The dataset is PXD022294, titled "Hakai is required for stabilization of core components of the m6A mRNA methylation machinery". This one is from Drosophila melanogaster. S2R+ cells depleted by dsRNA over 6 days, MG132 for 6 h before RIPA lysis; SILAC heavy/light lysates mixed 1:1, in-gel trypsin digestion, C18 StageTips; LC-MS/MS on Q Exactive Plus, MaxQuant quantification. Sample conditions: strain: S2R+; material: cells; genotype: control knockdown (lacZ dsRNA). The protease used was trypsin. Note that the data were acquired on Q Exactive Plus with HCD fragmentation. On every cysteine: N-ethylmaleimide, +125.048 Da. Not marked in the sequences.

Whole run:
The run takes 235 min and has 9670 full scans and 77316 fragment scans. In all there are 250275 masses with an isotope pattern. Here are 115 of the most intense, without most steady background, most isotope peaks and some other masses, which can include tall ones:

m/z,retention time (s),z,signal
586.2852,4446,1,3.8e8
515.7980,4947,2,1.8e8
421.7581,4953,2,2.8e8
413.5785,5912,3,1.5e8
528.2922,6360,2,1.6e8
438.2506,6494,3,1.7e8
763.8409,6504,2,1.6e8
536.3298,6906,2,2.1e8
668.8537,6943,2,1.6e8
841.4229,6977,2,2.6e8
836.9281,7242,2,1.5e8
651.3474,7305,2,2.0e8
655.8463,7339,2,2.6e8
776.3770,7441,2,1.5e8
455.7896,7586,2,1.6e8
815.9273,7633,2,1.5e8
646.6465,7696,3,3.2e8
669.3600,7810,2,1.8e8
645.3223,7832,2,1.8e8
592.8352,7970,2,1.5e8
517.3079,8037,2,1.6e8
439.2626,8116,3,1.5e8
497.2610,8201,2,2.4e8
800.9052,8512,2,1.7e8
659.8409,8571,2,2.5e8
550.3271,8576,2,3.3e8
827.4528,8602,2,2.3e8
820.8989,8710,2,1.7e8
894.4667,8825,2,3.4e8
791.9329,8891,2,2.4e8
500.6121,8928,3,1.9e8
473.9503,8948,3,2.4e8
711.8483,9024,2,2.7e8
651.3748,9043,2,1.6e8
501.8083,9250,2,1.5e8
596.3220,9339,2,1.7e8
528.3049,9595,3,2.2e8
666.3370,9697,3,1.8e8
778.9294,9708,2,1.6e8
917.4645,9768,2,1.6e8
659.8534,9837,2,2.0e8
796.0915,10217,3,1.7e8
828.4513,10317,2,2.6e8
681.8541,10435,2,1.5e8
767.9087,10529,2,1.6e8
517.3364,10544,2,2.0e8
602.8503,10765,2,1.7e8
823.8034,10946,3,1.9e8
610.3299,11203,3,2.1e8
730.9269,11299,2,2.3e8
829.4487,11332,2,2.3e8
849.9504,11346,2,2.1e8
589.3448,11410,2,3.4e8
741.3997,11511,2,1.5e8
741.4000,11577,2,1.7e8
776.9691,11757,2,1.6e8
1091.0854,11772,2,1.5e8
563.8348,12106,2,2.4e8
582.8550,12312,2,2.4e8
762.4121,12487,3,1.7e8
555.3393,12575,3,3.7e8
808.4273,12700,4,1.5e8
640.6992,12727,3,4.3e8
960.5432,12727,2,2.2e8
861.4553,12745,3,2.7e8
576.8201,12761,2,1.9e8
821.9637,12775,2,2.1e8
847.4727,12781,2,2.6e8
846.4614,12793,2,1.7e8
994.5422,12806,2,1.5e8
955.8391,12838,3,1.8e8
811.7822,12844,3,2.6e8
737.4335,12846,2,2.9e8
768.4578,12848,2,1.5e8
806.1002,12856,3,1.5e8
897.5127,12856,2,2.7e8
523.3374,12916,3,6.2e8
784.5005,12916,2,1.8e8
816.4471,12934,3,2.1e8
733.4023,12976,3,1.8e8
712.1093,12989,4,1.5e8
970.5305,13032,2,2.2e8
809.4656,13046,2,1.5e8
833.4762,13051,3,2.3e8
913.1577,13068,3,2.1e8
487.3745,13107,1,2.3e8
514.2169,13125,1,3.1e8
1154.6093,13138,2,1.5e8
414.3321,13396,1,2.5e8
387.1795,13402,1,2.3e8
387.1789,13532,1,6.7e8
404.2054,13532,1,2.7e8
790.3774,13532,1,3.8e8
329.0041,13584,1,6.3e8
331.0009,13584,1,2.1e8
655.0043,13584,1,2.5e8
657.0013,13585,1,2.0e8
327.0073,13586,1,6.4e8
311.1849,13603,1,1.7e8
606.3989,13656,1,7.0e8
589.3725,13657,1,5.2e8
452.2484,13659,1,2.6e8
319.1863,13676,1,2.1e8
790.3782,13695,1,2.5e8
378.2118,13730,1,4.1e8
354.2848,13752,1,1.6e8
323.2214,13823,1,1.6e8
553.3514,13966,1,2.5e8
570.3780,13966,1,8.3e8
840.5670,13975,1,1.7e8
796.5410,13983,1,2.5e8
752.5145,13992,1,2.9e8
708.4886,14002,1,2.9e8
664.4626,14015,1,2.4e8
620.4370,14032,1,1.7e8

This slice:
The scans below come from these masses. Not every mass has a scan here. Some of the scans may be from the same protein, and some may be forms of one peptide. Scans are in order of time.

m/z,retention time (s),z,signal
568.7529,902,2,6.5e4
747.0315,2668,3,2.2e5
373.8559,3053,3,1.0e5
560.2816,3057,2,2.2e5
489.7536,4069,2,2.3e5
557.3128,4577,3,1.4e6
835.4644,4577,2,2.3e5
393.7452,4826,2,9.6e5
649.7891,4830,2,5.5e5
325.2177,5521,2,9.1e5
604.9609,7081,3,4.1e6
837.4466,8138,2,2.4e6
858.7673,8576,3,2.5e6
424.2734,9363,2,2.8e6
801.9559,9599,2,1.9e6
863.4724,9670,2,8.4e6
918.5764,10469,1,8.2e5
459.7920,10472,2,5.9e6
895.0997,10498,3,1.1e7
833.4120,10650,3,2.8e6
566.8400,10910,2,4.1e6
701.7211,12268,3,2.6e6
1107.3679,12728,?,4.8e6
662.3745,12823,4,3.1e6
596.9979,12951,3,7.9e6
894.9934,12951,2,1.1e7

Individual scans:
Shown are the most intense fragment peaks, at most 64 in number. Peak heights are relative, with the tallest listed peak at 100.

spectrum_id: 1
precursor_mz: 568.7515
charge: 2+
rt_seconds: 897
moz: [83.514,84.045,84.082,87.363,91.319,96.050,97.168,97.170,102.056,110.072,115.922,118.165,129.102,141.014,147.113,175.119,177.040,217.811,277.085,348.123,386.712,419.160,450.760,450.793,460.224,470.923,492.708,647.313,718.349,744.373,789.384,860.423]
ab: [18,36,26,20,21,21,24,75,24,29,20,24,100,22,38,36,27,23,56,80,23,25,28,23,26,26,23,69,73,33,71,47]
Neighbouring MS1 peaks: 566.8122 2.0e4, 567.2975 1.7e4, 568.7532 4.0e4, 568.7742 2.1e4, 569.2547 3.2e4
What each peak is: 175.12 y1 | 647.31 y7 | 718.35 y8 | 789.38 y9 | 860.42 y10 | 277.09 b2 | 348.12 b3 | 419.16 b4 | 84.05 imm E-H2O | 102.06 imm E
Candidate peptides:
- M[Oxidation]EAAASGGAAER | 90%
From: Obelus (obe, Q9VF56)

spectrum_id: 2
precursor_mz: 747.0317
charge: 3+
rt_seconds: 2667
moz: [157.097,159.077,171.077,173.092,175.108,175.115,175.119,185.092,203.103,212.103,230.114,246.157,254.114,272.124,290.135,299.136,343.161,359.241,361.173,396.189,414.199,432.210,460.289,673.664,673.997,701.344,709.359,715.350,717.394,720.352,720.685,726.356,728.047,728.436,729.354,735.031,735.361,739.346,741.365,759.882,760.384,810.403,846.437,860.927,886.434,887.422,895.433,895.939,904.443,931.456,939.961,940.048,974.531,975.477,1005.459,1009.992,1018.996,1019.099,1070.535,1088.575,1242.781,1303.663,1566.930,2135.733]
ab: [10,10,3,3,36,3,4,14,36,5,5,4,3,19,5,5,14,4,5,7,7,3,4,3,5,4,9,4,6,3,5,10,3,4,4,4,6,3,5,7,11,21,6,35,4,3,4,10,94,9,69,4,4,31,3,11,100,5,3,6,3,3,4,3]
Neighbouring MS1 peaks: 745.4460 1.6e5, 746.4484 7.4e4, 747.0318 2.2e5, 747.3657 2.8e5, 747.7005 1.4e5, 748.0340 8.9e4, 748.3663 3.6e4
What each peak is: 175.12 y1 | 246.16 y2 | 359.24 y3 | 460.29 y4 | 717.39 y6 | 846.44 y7 | 974.53 y8 | 1088.58 y9 | 1303.66 y11 | 709.36 y12++ | 759.88 y13++ | 810.40 y14++ | 860.93 y15++ | 904.44 y16++ | 939.96 y17++ | 975.48 y18++ | 1019.00 y19++ | 203.10 b2 | 290.14 b3 | 361.17 b4 | 432.21 b5 | 895.43 y16-H2O++ | 895.94 y16-NH3++ | 931.46 y17-NH3++ | 1009.99 y19-H2O++ | 185.09 b2-H2O | 272.12 b3-H2O | 343.16 b4-H2O | 414.20 b5-H2O | 1005.46 b11-H2O | 175.11 a2 | 741.37 prec-NH3+++ | 159.08 SA internal | 212.10 QT-H2O internal | 230.11 QT internal | 760.38 y13++ 13C
Candidate peptides:
- TTSAASTTTNSQNKEEQTIAR | 99%
From: Obelus (obe, Q9VF56)

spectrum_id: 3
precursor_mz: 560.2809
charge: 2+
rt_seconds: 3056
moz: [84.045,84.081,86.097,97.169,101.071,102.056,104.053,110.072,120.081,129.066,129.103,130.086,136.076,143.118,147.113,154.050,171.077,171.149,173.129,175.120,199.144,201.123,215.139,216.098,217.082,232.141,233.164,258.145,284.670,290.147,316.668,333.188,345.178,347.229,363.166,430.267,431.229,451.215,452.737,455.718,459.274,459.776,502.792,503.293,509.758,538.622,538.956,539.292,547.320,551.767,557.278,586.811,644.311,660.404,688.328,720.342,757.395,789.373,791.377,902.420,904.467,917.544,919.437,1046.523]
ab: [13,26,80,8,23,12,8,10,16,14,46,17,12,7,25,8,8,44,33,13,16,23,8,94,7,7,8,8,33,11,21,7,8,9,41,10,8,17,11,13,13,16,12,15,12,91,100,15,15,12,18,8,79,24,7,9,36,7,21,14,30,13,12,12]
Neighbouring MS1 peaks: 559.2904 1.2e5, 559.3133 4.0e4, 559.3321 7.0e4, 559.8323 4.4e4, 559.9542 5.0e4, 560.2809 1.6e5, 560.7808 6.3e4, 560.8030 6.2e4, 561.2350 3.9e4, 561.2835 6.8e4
What each peak is: 175.12 y1 | 232.14 y2 | 333.19 y3 | 557.28 y5 | 644.31 y6 | 757.40 y7 | 904.47 y8 | 452.74 y8++ | 509.76 y9++ | 216.10 b2 | 363.17 b3 | 551.77 prec-NH3++ | 86.10 imm L/I | 110.07 imm H | 120.08 imm F
Candidate peptides:
- TNFISSHTGR | 99%
From: Obelus (obe, Q9VF56)
Apparently also in the isolation window: LSSGIITGNKK (2+), giving 147.11 y1 | 201.12 b2 | 345.18 b4 | 547.32 y5 | 660.40 y6 | 917.54 y9

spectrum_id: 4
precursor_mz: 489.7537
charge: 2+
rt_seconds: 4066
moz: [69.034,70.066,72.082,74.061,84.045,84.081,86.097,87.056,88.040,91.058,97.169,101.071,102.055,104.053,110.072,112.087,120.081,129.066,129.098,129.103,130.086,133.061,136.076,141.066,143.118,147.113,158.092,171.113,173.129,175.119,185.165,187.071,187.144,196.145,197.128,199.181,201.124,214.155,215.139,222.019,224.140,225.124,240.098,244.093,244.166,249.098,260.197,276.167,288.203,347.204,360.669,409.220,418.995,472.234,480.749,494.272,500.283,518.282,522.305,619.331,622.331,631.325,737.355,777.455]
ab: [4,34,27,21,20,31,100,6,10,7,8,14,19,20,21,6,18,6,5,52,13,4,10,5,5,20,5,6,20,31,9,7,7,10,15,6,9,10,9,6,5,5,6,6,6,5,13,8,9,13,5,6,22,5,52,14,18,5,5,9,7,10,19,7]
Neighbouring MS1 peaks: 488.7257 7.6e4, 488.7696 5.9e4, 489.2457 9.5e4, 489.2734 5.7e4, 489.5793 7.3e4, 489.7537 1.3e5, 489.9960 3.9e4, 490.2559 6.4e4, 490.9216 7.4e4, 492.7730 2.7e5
What each peak is: 175.12 y1 | 276.17 y2 | 347.20 y3 | 494.27 y4 | 622.33 y5 | 737.36 y6 | 158.09 y1-NH3 | 360.67 y6-NH3++ | 224.14 b2-H2O | 225.12 b2-NH3 | 101.07 a1 | 214.16 a2 | 480.75 prec-H2O++ | 74.06 imm T | 84.05 imm Q-NH3 | 86.10 imm L/I | 88.04 imm D | 112.09 imm R-NH3 | 120.08 imm F
Candidate peptides:
- QLDQFATR | 99%
From: Obelus (obe, Q9VF56)
Apparently also in the isolation window: IRTEMSETEEIK (3+), giving 147.11 y1 | 260.20 y2 | 500.28 b4 | 518.28 y4 | 619.33 y5 | 631.33 b5

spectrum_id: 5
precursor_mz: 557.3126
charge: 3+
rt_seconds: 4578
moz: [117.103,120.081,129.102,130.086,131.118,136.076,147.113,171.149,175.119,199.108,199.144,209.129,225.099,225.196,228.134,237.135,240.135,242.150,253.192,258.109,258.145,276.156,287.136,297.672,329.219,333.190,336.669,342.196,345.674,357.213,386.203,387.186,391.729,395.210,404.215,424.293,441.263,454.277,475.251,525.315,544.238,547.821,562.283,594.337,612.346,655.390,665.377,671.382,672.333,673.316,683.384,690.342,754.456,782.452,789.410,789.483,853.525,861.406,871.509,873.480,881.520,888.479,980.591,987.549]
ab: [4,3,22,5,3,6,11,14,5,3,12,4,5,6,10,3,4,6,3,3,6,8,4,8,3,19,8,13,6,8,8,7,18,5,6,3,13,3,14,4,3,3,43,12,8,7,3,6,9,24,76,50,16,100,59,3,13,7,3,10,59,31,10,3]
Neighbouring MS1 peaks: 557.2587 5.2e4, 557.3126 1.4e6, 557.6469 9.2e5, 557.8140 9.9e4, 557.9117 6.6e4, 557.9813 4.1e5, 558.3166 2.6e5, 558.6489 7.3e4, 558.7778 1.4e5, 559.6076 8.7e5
What each peak is: 147.11 y1 | 276.16 y2 | 404.22 y3 | 475.25 y4 | 562.28 y5 | 690.34 y6 | 345.67 y6++ | 789.41 y7 | 395.21 y7++ | 888.48 y8 | 987.55 y9 | 454.28 b4 | 525.32 b5 | 612.35 b6 | 683.38 b7 | 342.20 b7++ | 782.45 b8 | 391.73 b8++ | 881.52 b9 | 441.26 b9++ | 980.59 b10 | 129.10 y1-H2O | 130.09 y1-NH3 | 258.15 y2-H2O | 386.20 y3-H2O | 387.19 y3-NH3 | 672.33 y6-H2O | 673.32 y6-NH3 | 336.67 y6-H2O++ | 237.14 b2-NH3 | 594.34 b6-H2O | 297.67 b6-H2O++ | 665.38 b7-H2O | 333.19 b7-H2O++ | 655.39 a7 | 754.46 a8 | 853.53 a9 | 171.15 VV-CO internal | 199.11 PT internal | 199.14 VV internal | 228.13 VQ internal | 258.11 QE internal | 287.14 QSA internal | 357.21 SAVV internal
Candidate peptides:
- RPTVASAVVVQSAQEK | 99%
From: Obelus (obe, Q9VF56)

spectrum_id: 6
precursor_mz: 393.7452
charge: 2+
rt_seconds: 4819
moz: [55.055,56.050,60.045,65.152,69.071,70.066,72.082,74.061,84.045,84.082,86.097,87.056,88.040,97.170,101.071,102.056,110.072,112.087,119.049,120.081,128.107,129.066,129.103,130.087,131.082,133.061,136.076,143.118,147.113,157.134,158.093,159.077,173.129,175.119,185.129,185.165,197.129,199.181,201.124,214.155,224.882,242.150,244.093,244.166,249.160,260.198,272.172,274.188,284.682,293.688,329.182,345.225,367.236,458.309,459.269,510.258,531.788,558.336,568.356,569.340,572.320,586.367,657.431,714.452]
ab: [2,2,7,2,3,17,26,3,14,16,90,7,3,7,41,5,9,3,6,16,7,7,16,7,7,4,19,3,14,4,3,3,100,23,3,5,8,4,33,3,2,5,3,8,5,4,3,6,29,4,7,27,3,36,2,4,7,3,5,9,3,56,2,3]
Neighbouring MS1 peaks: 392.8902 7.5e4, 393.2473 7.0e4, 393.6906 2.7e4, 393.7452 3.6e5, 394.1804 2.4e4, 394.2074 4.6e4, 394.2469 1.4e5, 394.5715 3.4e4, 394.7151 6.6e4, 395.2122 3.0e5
What each peak is: 175.12 y1 | 274.19 y2 | 345.23 y3 | 458.31 y4 | 586.37 y5 | 293.69 y5++ | 201.12 b2 | 329.18 b3 | 158.09 y1-NH3 | 569.34 y5-NH3 | 60.05 a1 | 173.13 a2 | 157.13 IA-CO internal | 185.13 IA internal | 214.16 LQ-CO internal | 242.15 LQ internal | 72.08 imm V | 84.05 imm Q-NH3 | 86.10 imm L/I | 101.07 imm Q | 112.09 imm R-NH3
Candidate peptides:
- SLQIAVR | 98%
From: Obelus (obe, Q9VF56)

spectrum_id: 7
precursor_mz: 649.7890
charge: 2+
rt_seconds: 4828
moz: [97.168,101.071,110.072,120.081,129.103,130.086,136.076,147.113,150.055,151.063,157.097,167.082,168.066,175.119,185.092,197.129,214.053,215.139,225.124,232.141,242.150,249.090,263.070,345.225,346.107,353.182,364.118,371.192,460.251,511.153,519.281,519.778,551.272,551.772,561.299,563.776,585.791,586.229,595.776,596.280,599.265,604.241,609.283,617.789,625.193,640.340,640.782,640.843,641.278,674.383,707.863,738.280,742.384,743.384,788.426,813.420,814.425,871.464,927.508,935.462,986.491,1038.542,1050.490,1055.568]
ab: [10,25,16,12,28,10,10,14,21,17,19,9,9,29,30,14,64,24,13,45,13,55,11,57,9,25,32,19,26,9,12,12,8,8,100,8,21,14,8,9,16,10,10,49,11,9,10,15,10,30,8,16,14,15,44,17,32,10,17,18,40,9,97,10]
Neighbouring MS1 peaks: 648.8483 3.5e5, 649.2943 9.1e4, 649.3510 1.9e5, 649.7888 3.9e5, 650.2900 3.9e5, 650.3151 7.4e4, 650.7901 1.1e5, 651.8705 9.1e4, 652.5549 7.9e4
What each peak is: 175.12 y1 | 232.14 y2 | 345.23 y3 | 460.25 y4 | 561.30 y5 | 674.38 y6 | 788.43 y7 | 935.46 y8 | 1050.49 y9 | 599.27 y10++ | 249.09 b2 | 364.12 b3 | 511.15 b4 | 625.19 b5 | 738.28 b6 | 871.46 y8-CH4SO | 986.49 y9-CH4SO | 185.09 b2-CH4SO | 346.11 b3-H2O | 617.79 prec-CH4SO++ | 640.78 prec-H2O++ | 641.28 prec-NH3++ | 197.13 IT-H2O internal | 215.14 IT internal | 263.07 M[Oxidation]D internal
Candidate peptides:
- TM[Oxidation]DM[Oxidation]NITDLGR | 99%
From: Obelus (obe, Q9VF56)

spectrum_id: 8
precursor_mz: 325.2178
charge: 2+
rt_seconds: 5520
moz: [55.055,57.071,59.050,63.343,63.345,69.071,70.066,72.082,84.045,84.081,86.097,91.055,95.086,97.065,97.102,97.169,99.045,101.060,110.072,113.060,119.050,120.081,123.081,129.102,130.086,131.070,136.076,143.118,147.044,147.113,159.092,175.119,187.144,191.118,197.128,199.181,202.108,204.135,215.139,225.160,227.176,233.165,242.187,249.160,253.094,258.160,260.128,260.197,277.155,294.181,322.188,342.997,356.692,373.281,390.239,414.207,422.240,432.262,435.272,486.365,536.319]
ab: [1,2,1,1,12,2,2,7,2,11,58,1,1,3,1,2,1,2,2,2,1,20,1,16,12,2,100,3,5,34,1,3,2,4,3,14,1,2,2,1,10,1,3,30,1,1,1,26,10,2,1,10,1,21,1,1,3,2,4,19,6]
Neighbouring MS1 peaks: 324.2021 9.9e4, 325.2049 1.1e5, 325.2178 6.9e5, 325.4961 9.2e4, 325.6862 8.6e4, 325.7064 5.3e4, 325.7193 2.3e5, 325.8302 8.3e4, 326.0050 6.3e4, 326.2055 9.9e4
What each peak is: none
Candidate peptides: no confident match

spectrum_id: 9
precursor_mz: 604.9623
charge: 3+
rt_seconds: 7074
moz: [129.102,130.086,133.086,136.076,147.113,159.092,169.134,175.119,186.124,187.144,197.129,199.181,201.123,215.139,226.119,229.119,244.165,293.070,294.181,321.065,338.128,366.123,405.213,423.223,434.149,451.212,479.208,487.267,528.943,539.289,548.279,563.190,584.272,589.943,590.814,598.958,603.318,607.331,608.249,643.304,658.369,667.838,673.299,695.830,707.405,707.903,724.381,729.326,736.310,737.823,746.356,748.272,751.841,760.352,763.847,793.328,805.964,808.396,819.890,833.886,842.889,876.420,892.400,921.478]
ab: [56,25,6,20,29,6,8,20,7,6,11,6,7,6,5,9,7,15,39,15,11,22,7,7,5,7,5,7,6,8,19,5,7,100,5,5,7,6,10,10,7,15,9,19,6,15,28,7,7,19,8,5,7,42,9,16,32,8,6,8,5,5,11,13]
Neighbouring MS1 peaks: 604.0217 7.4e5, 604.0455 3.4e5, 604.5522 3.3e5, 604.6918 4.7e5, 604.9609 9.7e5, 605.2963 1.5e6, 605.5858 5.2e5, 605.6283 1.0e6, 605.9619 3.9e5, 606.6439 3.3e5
What each peak is: 147.11 y1 | 294.18 y2 | 423.22 y3 | 808.40 y6 | 921.48 y7 | 539.29 y9++ | 603.32 y10++ | 667.84 y11++ | 724.38 y12++ | 528.94 y13+++ | 366.12 b2 | 479.21 b3 | 608.25 b4 | 736.31 b5 | 793.33 b6 | 892.40 b7 | 695.83 b11++ | 760.35 b12++ | 833.89 b13++ | 129.10 y1-H2O | 130.09 y1-NH3 | 405.21 y3-H2O | 751.84 b12-NH3++ | 338.13 a2 | 451.21 a3 | 598.96 prec-H2O+++
Candidate peptides:
- CHLEQGVINRDEFK | 99%
From: Obelus (obe, Q9VF56)

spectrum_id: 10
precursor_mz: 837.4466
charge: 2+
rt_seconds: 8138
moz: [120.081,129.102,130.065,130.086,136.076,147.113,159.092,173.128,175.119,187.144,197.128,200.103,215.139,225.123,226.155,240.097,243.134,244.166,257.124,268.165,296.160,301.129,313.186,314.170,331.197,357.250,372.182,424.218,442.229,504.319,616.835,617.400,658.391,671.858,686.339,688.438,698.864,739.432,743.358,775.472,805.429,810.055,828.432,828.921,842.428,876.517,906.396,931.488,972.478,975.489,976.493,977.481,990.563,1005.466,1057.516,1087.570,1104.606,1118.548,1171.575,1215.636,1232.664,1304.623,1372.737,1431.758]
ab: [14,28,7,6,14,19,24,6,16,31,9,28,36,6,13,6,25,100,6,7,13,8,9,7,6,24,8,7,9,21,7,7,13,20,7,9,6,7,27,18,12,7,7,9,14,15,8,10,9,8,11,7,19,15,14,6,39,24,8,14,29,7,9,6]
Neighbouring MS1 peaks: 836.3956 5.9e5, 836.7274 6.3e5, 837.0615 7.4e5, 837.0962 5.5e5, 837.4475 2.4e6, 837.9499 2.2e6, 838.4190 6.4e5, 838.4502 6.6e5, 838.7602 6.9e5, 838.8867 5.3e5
What each peak is: 147.11 y1 | 244.17 y2 | 357.25 y3 | 504.32 y4 | 617.40 y5 | 688.44 y6 | 775.47 y7 | 876.52 y8 | 990.56 y9 | 1104.61 y10 | 1232.66 y11 | 616.84 y11++ | 1431.76 y13 | 243.13 b2 | 314.17 b3 | 442.23 b4 | 129.10 y1-H2O | 130.09 y1-NH3 | 226.16 y2-H2O | 1087.57 y10-NH3 | 1215.64 y11-NH3 | 671.86 y12-H2O++ | 225.12 b2-H2O | 296.16 b3-H2O | 424.22 b4-H2O | 215.14 a2 | 200.10 AQ internal | 257.12 QQ internal | 313.19 LAQ internal | 120.08 imm F
Candidate peptides:
- ELAQQNNTSALFLPK | 99%
From: Obelus (obe, Q9VF56)

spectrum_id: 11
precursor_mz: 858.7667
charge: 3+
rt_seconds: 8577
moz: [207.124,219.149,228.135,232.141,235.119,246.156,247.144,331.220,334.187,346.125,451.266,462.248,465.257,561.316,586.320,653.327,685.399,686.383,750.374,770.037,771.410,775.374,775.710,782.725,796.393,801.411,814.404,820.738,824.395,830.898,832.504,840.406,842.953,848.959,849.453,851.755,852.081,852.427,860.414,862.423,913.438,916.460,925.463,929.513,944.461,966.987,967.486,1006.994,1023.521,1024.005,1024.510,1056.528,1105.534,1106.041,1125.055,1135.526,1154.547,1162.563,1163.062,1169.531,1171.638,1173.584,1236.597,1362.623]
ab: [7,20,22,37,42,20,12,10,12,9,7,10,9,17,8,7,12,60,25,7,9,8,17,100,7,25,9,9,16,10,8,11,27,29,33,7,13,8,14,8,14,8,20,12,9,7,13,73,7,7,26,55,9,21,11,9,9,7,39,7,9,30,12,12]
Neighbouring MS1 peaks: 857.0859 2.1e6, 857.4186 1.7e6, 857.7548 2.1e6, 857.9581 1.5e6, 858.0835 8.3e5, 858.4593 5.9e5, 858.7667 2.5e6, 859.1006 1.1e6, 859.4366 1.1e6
What each peak is: 246.16 y2 | 686.38 y6 | 801.41 y7 | 929.51 y8 | 465.26 y8++ | 1171.64 y10 | 586.32 y10++ | 840.41 y14++ | 925.46 y16++ | 1006.99 y17++ | 1056.53 y18++ | 1125.06 y19++ | 750.37 y19+++ | 1173.58 y20++ | 782.73 y20+++ | 820.74 y21+++ | 228.14 b2 | 462.25 b4 | 561.32 b5 | 1023.52 b9 | 944.46 b16++ | 916.46 y16-H2O++ | 852.43 prec-H2O+++ | 334.19 PHV internal
Candidate peptides:
- INPHVYGIEYSELEKDPTLEAR as its M+1 isotope | 99%
From: Obelus (obe, Q9VF56)

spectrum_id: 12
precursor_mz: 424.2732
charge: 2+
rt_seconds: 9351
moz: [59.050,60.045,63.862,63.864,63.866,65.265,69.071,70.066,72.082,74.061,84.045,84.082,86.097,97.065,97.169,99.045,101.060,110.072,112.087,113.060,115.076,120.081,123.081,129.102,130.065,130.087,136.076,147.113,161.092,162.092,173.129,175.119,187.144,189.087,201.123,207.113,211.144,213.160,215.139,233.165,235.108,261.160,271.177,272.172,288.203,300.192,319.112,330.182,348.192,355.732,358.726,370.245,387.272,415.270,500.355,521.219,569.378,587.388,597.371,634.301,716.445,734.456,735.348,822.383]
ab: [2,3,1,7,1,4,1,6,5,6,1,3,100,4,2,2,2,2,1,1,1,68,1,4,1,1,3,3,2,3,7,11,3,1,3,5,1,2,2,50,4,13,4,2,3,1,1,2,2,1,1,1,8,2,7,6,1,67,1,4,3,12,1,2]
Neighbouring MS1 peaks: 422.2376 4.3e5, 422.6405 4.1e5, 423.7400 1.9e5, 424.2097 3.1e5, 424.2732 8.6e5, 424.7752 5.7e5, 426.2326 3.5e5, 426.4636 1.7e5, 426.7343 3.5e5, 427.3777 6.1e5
What each peak is: 175.12 y1 | 288.20 y2 | 387.27 y3 | 500.36 y4 | 587.39 y5 | 734.46 y6 | 261.16 b2 | 348.19 b3 | 271.18 y2-NH3 | 370.25 y3-NH3 | 569.38 y5-H2O | 716.45 y6-H2O | 358.73 y6-H2O++ | 330.18 b3-H2O | 233.17 a2 | 415.27 prec-H2O++ | 173.13 SI-CO internal | 201.12 SI internal | 207.11 FS-CO internal | 213.16 IV internal | 235.11 FS internal | 300.19 SIV internal | 60.05 imm S | 72.08 imm V | 86.10 imm L/I | 112.09 imm R-NH3 | 120.08 imm F
Candidate peptides:
- LFSIVLR | 85%
- LFSLVLR | 15%
These differ only by I and L, which have the same mass.
From: Obelus (obe, Q9VF56)

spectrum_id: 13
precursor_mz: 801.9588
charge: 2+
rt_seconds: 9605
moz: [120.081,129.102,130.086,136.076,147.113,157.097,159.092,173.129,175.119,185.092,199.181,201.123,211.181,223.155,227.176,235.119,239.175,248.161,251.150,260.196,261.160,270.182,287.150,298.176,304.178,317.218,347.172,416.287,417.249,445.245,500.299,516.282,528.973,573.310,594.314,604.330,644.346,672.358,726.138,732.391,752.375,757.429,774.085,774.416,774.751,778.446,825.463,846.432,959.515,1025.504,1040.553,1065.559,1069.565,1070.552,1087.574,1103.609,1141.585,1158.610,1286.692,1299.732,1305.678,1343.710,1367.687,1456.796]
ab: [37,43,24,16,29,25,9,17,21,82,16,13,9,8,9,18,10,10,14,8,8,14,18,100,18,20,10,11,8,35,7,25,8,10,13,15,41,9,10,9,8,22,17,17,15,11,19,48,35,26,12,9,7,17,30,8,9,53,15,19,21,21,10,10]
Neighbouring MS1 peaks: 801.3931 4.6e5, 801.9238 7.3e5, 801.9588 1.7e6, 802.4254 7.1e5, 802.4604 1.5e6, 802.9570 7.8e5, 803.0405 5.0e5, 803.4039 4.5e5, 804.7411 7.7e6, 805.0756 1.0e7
What each peak is: 147.11 y1 | 260.20 y2 | 317.22 y3 | 416.29 y4 | 778.45 y7 | 1103.61 y10 | 1299.73 y12 | 304.18 b2 | 500.30 b4 | 825.46 b7 | 1040.55 b9 | 594.31 b10++ | 1286.69 b11 | 1343.71 b12 | 672.36 b12++ | 1456.80 b13 | 129.10 y1-H2O | 130.09 y1-NH3 | 287.15 b2-NH3 | 270.18 VGI internal | 417.25 FVGI internal | 120.08 imm F
Candidate peptides:
- FRPVPLDTNFVGIK | 90%
From: Obelus (obe, Q9VF56)

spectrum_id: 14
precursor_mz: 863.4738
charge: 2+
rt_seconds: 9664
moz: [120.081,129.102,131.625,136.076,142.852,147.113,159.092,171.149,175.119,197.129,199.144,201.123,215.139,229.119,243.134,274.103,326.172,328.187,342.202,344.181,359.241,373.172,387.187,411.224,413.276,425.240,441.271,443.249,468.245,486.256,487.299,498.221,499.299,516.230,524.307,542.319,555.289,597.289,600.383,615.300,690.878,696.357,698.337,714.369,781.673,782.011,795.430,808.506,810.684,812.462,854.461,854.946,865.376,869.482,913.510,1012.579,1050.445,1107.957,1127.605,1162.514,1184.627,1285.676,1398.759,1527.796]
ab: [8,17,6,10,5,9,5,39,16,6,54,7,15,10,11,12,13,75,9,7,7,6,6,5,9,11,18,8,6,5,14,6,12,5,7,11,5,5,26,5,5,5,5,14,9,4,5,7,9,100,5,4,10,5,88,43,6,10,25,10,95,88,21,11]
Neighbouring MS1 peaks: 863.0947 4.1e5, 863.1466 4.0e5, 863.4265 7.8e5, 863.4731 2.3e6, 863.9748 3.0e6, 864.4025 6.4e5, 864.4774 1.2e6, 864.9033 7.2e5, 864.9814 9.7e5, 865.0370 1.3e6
What each peak is: 175.12 y1 | 359.24 y3 | 487.30 y4 | 600.38 y5 | 812.46 y7 | 913.51 y8 | 1012.58 y9 | 1127.61 y10 | 1184.63 y11 | 1285.68 y12 | 1398.76 y13 | 1527.80 y14 | 199.14 b2 | 328.19 b3 | 441.27 b4 | 542.32 b5 | 714.37 b7 | 690.88 y13-H2O++ | 524.31 b5-H2O | 696.36 b7-H2O | 795.43 b8-H2O | 171.15 a2 | 413.28 a4 | 854.46 prec-H2O++ | 197.13 LT-H2O internal | 201.12 VT internal | 215.14 LT internal | 229.12 VE internal | 243.13 EL internal | 274.10 TGD internal | 326.17 PDI internal | 342.20 VEL internal | 344.18 ELT internal | 373.17 TGDV internal | 387.19 LTGD internal | 443.25 VELT internal
Candidate peptides:
- VVELTGDVTPDIQAIR | 99%
From: Obelus (obe, Q9VF56)

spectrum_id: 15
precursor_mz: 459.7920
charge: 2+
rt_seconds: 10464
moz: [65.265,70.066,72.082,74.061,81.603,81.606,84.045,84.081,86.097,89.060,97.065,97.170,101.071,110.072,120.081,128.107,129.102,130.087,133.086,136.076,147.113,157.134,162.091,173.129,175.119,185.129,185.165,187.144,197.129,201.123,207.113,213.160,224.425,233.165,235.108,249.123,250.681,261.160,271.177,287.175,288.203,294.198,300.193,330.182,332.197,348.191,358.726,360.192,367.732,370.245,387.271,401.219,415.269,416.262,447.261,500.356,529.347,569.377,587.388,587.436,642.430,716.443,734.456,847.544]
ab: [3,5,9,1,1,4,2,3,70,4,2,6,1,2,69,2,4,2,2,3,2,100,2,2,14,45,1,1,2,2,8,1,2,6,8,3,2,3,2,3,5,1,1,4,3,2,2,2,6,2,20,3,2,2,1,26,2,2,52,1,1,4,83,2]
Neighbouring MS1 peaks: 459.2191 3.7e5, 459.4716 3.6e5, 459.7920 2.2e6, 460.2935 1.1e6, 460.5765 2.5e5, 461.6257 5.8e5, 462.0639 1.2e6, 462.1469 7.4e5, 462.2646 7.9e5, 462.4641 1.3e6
Against scan 12, the neutral mass is about 71.04 Da heavier. Recurring here: that scan's y1, y2, y3, y4, y5 and y6. Moved by the same mass: scan 12's b2 to 332.20 (b3 here).
What each peak is: 175.12 y1 | 288.20 y2 | 387.27 y3 | 500.36 y4 | 250.68 y4++ | 587.39 y5 | 294.20 y5++ | 734.46 y6 | 367.73 y6++ | 847.54 y7 | 185.13 b2 | 332.20 b3 | 271.18 y2-NH3 | 370.25 y3-NH3 | 569.38 y5-H2O | 716.44 y6-H2O | 358.73 y6-H2O++ | 415.27 y7-H2O++ | 401.22 b4-H2O | 157.13 a2 | 173.13 SI-CO internal | 185.17 IV-CO internal | 201.12 SI internal | 207.11 FS-CO internal | 213.16 IV internal | 233.17 LF-CO internal | 235.11 FS internal | 261.16 LF internal | 300.19 SIV internal | 330.18 LFS-H2O internal | 348.19 LFS internal | 447.26 FSIV internal | 72.08 imm V | 86.10 imm L/I | 120.08 imm F
Candidate peptides:
- ALFSIVLR | 99%
From: Obelus (obe, Q9VF56)

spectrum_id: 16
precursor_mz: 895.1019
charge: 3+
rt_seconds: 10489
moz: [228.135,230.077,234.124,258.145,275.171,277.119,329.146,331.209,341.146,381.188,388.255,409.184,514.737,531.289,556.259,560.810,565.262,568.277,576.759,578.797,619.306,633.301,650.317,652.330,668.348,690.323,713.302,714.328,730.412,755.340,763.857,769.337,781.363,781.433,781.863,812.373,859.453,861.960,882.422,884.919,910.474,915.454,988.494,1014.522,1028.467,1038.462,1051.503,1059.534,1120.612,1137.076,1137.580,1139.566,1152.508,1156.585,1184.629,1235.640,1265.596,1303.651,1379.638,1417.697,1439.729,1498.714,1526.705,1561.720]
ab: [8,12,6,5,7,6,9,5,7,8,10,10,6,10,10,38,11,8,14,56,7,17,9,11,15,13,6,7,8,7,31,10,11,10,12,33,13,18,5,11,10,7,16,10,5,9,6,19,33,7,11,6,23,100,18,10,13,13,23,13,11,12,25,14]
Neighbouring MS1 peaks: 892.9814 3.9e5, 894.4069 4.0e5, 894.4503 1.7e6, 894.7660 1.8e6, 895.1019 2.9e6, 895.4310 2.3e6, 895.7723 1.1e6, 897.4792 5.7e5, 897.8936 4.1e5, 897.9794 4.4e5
What each peak is: none
Candidate peptides: unidentified
A peptide near this m/z would explain some peaks: NDVCRVPENINFPAEEENVLQK (3+), giving 230.08 b2 | 275.17 y2 | 329.15 b3 | 388.26 y3 | 713.30 b5 | 730.41 y6 | 812.37 b6 | 859.45 y7 | 988.49 y8 | 1038.46 b8 | 1059.53 y9 | 1152.51 b9 | 1156.59 y10 | 1265.60 b10 | 1303.65 y11 | 1379.64 b11 | 1417.70 y12 | 1526.71 b12

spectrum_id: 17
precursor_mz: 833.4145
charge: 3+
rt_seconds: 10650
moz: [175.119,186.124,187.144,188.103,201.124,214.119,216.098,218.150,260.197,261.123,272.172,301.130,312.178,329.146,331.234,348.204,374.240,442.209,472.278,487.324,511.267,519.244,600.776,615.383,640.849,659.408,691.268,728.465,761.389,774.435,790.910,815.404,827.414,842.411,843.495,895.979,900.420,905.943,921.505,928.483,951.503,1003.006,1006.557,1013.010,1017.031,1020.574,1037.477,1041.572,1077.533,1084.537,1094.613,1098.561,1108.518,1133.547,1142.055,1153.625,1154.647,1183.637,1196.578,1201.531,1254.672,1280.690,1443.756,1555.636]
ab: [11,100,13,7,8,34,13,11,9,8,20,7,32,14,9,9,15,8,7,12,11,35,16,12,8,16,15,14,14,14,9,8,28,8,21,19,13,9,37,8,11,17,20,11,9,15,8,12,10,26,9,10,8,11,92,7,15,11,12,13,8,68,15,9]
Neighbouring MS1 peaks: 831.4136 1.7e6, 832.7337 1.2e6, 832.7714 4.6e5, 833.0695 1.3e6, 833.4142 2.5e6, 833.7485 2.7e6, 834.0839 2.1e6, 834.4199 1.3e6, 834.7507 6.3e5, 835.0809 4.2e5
What each peak is: 218.15 y2 | 331.23 y3 | 659.41 y6 | 774.44 y7 | 921.51 y8 | 1020.57 y9 | 1183.64 y10 | 1280.69 y11 | 640.85 y11++ | 1443.76 y12 | 790.91 y13++ | 895.98 y15++ | 1017.03 y17++ | 1098.56 y18++ | 216.10 b2 | 201.12 y2-NH3 | 951.50 y16-NH3++ | 691.27 b6-NH3 | 900.42 b8-H2O | 1037.48 b9-H2O | 519.24 b9-H2O++ | 1201.53 b10-NH3 | 600.78 b10-H2O++ | 188.10 a2 | 827.41 prec-H2O+++ | 261.12 YP internal | 301.13 HY internal | 348.20 PIH internal | 511.27 PIHY internal
Candidate peptides:
- QSSYNQPIHYPYVFDSQLLAK | 99%
From: Obelus (obe, Q9VF56)

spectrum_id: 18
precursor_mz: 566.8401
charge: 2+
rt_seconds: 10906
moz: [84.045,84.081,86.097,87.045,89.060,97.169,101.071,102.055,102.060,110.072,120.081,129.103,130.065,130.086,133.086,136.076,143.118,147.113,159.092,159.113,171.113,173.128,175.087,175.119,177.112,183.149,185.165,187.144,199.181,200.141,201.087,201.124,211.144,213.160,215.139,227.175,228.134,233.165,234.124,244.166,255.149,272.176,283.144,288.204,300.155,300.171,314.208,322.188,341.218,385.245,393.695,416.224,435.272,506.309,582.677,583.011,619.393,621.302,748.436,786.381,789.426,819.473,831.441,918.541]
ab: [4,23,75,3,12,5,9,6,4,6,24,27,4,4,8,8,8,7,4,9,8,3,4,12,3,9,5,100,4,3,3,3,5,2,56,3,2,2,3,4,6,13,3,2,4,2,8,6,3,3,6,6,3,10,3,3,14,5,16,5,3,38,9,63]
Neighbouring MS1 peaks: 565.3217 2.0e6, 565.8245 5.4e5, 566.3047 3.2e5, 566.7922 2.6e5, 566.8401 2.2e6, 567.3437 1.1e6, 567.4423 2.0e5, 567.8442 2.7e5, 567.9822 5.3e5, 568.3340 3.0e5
What each peak is: 175.12 y1 | 322.19 y2 | 435.27 y3 | 506.31 y4 | 619.39 y5 | 748.44 y6 | 819.47 y7 | 918.54 y8 | 215.14 b2 | 314.21 b3 | 385.25 b4 | 187.14 a2 | 143.12 VA-CO internal | 171.11 VA internal | 185.17 IV-CO internal | 201.09 AE internal | 213.16 IV internal | 300.16 VAE internal | 84.05 imm E-H2O | 86.10 imm L/I | 102.06 imm E | 120.08 imm F
Candidate peptides:
- TIVAEIAIFR | 99%
From: Obelus (obe, Q9VF56)

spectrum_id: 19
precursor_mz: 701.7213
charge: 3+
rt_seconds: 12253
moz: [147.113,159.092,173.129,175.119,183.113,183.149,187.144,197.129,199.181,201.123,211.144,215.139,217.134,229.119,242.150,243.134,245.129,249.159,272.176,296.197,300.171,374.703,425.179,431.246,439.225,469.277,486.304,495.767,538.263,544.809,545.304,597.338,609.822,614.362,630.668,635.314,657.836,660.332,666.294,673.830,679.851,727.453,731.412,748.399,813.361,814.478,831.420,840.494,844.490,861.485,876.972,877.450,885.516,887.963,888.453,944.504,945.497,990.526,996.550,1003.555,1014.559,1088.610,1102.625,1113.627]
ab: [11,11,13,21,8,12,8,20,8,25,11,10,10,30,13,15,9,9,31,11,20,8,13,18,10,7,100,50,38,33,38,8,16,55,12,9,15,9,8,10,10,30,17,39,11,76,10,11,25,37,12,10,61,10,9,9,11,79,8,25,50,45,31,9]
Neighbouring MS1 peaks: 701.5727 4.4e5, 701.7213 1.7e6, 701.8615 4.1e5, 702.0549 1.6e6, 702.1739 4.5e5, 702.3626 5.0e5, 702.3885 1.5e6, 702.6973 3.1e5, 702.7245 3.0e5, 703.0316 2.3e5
What each peak is: 175.12 y1 | 486.30 y4 | 614.36 y5 | 727.45 y6 | 814.48 y7 | 885.52 y8 | 1014.56 y9 | 1113.63 y10 | 425.18 b4 | 538.26 b5 | 635.31 b6 | 748.40 b7 | 374.70 b7++ | 861.49 b8 | 431.25 b8++ | 990.53 b9 | 495.77 b9++ | 545.30 b10++ | 609.82 b11++ | 469.28 y4-NH3 | 597.34 y5-NH3 | 996.55 y9-H2O | 679.85 b13-H2O++ | 173.13 SL-CO internal | 183.11 SL-H2O internal | 183.15 LP-CO internal | 187.14 IT-CO internal | 197.13 IT-H2O internal | 201.12 SL internal | 211.14 LP internal | 215.14 IT internal | 229.12 EV internal | 242.15 LQ internal | 243.13 EL internal
Candidate peptides:
- SAHELPLLEVEASLQPITR | 99%
From: Obelus (obe, Q9VF56)

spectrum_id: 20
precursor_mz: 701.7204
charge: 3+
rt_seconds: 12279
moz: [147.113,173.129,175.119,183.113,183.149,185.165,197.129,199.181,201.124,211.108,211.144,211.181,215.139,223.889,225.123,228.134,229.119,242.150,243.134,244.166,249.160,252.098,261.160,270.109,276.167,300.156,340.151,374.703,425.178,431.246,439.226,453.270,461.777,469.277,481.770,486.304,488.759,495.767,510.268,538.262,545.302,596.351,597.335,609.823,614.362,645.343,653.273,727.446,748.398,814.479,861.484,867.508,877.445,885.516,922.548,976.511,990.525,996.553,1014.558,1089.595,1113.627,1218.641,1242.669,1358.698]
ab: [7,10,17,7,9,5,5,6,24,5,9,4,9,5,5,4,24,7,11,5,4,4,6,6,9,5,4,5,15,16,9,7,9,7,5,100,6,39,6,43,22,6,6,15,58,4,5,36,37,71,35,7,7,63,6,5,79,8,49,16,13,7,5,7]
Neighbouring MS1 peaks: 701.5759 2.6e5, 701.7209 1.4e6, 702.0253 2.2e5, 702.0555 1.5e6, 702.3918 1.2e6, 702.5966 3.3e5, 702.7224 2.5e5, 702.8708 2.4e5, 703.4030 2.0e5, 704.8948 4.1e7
Same precursor as scan 19 and at about the same time. The peaks in common include scan 19's y1, y4, y5, y6, y7, y8, y9 and y10.
What each peak is: 175.12 y1 | 276.17 y2 | 486.30 y4 | 614.36 y5 | 727.45 y6 | 814.48 y7 | 885.52 y8 | 1014.56 y9 | 1113.63 y10 | 1242.67 y11 | 425.18 b4 | 538.26 b5 | 748.40 b7 | 374.70 b7++ | 861.48 b8 | 431.25 b8++ | 990.53 b9 | 495.77 b9++ | 1089.60 b10 | 545.30 b10++ | 1218.64 b11 | 609.82 b11++ | 645.34 b12++ | 469.28 y4-NH3 | 596.35 y5-H2O | 597.34 y5-NH3 | 867.51 y8-H2O | 996.55 y9-H2O | 1358.70 b13-H2O | 510.27 a5 | 173.13 SL-CO internal | 183.11 SL-H2O internal | 183.15 LP-CO internal | 197.13 IT-H2O internal | 201.12 SL internal | 211.11 EV-H2O internal | 211.14 LP internal | 215.14 IT internal | 225.12 EL-H2O internal | 229.12 EV internal | 242.15 LQ internal | 243.13 EL internal | 300.16 VEA internal | 453.27 ELPL internal
Candidate peptides:
- SAHELPLLEVEASLQPITR | 99%
From: Obelus (obe, Q9VF56)

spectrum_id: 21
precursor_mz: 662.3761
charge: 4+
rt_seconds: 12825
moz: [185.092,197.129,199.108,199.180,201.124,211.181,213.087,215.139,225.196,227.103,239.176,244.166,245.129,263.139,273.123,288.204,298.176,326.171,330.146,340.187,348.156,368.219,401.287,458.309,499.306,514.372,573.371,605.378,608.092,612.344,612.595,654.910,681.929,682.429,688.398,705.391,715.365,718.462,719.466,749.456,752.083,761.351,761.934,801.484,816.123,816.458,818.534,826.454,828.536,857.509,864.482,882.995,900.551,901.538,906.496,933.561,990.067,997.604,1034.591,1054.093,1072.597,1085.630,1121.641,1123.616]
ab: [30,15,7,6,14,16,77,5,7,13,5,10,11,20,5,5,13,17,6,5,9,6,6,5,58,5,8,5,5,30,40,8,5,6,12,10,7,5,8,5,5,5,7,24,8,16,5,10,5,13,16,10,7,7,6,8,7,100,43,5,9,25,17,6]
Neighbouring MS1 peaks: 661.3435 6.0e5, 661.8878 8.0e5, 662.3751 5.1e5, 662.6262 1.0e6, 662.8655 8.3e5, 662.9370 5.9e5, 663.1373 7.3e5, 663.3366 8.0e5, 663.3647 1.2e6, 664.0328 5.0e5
What each peak is: 288.20 y2 | 401.29 y3 | 514.37 y4 | 1123.62 y9 | 705.39 y12++ | 761.93 y13++ | 826.45 y14++ | 883.00 y15++ | 990.07 y17++ | 1054.09 y18++ | 816.12 y21+++ | 612.34 y21++++ | 201.12 b2 | 298.18 b3 | 864.48 b8-H2O | 612.60 y21++++ 13C | 816.46 y21+++ 13C
Candidate peptides:
- LSPELQTLLEISAKLDDEHLIIR | 90%
From: Obelus (obe, Q9VF56)

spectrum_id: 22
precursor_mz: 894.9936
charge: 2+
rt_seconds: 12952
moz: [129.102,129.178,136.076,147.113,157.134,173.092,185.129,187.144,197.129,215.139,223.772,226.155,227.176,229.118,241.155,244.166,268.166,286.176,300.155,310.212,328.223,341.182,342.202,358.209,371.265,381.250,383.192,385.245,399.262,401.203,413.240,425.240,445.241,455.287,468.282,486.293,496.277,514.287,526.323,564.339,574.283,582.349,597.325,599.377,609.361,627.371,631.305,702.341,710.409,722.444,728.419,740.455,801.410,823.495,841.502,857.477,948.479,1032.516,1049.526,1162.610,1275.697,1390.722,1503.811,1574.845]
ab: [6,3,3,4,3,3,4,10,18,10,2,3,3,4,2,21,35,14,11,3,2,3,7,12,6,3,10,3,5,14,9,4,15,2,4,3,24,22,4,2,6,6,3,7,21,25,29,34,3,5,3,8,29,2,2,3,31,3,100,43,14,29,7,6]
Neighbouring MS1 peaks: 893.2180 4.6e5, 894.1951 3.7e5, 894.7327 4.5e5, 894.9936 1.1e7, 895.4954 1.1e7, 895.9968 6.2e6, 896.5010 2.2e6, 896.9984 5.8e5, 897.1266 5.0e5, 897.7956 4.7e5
What each peak is: 147.11 y1 | 244.17 y2 | 358.21 y3 | 445.24 y4 | 574.28 y5 | 631.31 y6 | 702.34 y7 | 801.41 y8 | 948.48 y9 | 1049.53 y10 | 1162.61 y11 | 1275.70 y12 | 1390.72 y13 | 1503.81 y14 | 1574.85 y15 | 215.14 b2 | 286.18 b3 | 399.26 b4 | 514.29 b5 | 627.37 b6 | 740.46 b7 | 841.50 b8 | 129.10 y1-H2O | 226.16 y2-H2O | 341.18 y3-NH3 | 197.13 b2-H2O | 268.17 b3-H2O | 381.25 b4-H2O | 496.28 b5-H2O | 609.36 b6-H2O | 722.44 b7-H2O | 823.50 b8-H2O | 187.14 a2 | 371.27 a4 | 486.29 a5 | 599.38 a6 | 157.13 AL-CO internal | 173.09 TA internal | 185.13 AL internal | 227.18 LI internal | 229.12 LD internal | 300.16 ALD internal | 310.21 LIT-H2O internal | 328.22 LIT internal | 342.20 LDL internal | 401.20 TALD internal | 413.24 ALDL internal | 455.29 LDLI internal
Candidate peptides:
- LTALDLITFVAGESNPK | 99%
From: Obelus (obe, Q9VF56)

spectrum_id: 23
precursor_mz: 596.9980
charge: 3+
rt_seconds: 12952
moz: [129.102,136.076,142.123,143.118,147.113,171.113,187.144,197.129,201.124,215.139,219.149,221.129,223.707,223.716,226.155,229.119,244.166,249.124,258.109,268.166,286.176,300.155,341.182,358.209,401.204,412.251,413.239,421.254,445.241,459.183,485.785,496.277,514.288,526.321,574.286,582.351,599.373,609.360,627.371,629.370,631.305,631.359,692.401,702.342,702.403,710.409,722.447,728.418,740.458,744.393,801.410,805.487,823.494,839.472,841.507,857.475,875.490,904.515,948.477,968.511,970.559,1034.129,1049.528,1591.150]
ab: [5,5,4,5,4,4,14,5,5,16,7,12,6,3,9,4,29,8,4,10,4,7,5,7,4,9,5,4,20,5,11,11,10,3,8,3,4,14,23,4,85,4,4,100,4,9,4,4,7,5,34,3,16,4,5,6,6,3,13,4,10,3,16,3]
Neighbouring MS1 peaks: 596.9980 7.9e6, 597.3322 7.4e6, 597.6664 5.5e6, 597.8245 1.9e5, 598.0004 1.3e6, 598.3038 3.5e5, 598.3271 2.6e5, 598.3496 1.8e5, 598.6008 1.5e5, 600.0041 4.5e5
Same neutral mass as scan 22, at another charge and at about the same time. Recurring here: that scan's y3, y4, y5, y6, y7, y8, y9 and y10.
What each peak is: 147.11 y1 | 244.17 y2 | 358.21 y3 | 445.24 y4 | 574.29 y5 | 631.31 y6 | 702.34 y7 | 801.41 y8 | 948.48 y9 | 1049.53 y10 | 215.14 b2 | 286.18 b3 | 514.29 b5 | 627.37 b6 | 740.46 b7 | 841.51 b8 | 129.10 y1-H2O | 226.16 y2-H2O | 341.18 y3-NH3 | 197.13 b2-H2O | 268.17 b3-H2O | 496.28 b5-H2O | 609.36 b6-H2O | 722.45 b7-H2O | 823.49 b8-H2O | 970.56 b9-H2O | 187.14 a2 | 599.37 a6 | 143.12 VA-CO internal | 171.11 VA internal | 201.12 LD-CO internal | 221.13 TF-CO internal | 229.12 LD internal | 249.12 TF internal | 258.11 AGE internal | 300.16 ALD internal | 401.20 TALD internal | 413.24 ALDL internal
Candidate peptides:
- LTALDLITFVAGESNPK | 99%
From: Obelus (obe, Q9VF56)

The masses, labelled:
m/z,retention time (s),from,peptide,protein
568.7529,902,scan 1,M[Oxidation]EAAASGGAAER,obe
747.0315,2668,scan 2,TTSAASTTTNSQNKEEQTIAR,obe
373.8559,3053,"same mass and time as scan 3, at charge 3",TNFISSHTGR,obe
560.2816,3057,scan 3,TNFISSHTGR,obe
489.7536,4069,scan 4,QLDQFATR,obe
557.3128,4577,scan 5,RPTVASAVVVQSAQEK,obe
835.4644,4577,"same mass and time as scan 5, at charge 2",RPTVASAVVVQSAQEK,obe
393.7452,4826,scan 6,SLQIAVR,obe
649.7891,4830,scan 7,TM[Oxidation]DM[Oxidation]NITDLGR,obe
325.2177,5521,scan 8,unlabelled,-
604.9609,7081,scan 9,CHLEQGVINRDEFK,obe
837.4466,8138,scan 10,ELAQQNNTSALFLPK,obe
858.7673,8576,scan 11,INPHVYGIEYSELEKDPTLEAR as its M+1 isotope,obe
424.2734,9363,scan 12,LFSIVLR,obe
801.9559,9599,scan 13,FRPVPLDTNFVGIK,obe
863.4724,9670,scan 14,VVELTGDVTPDIQAIR,obe
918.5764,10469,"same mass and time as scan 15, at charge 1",ALFSIVLR,obe
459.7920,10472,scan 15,ALFSIVLR,obe
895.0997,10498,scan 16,unlabelled,-
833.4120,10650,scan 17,QSSYNQPIHYPYVFDSQLLAK,obe
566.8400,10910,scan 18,TIVAEIAIFR,obe
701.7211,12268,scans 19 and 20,SAHELPLLEVEASLQPITR,obe
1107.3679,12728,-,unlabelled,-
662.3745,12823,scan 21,LSPELQTLLEISAKLDDEHLIIR,obe
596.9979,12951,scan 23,LTALDLITFVAGESNPK,obe
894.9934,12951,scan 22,LTALDLITFVAGESNPK,obe

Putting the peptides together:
- Scans 1, 2, 3, 4, 5, 6, 7, 9, 10, 11, 12, 13, 14, 15, 17, 18, 19, 20, 21, 22 and 23: 19 peptides of Obelus (obe, Q9VF56). These scans cover residues 32-52, 222-244, 287-294, 306-333, 403-423, 529-542, 566-572, 686-699, 747-761, 938-959, 983-993, 1102-1109, 1185-1203, 1366-1375, 1415-1430, 1484-1493 and 1581-1597 of its 2183 residues.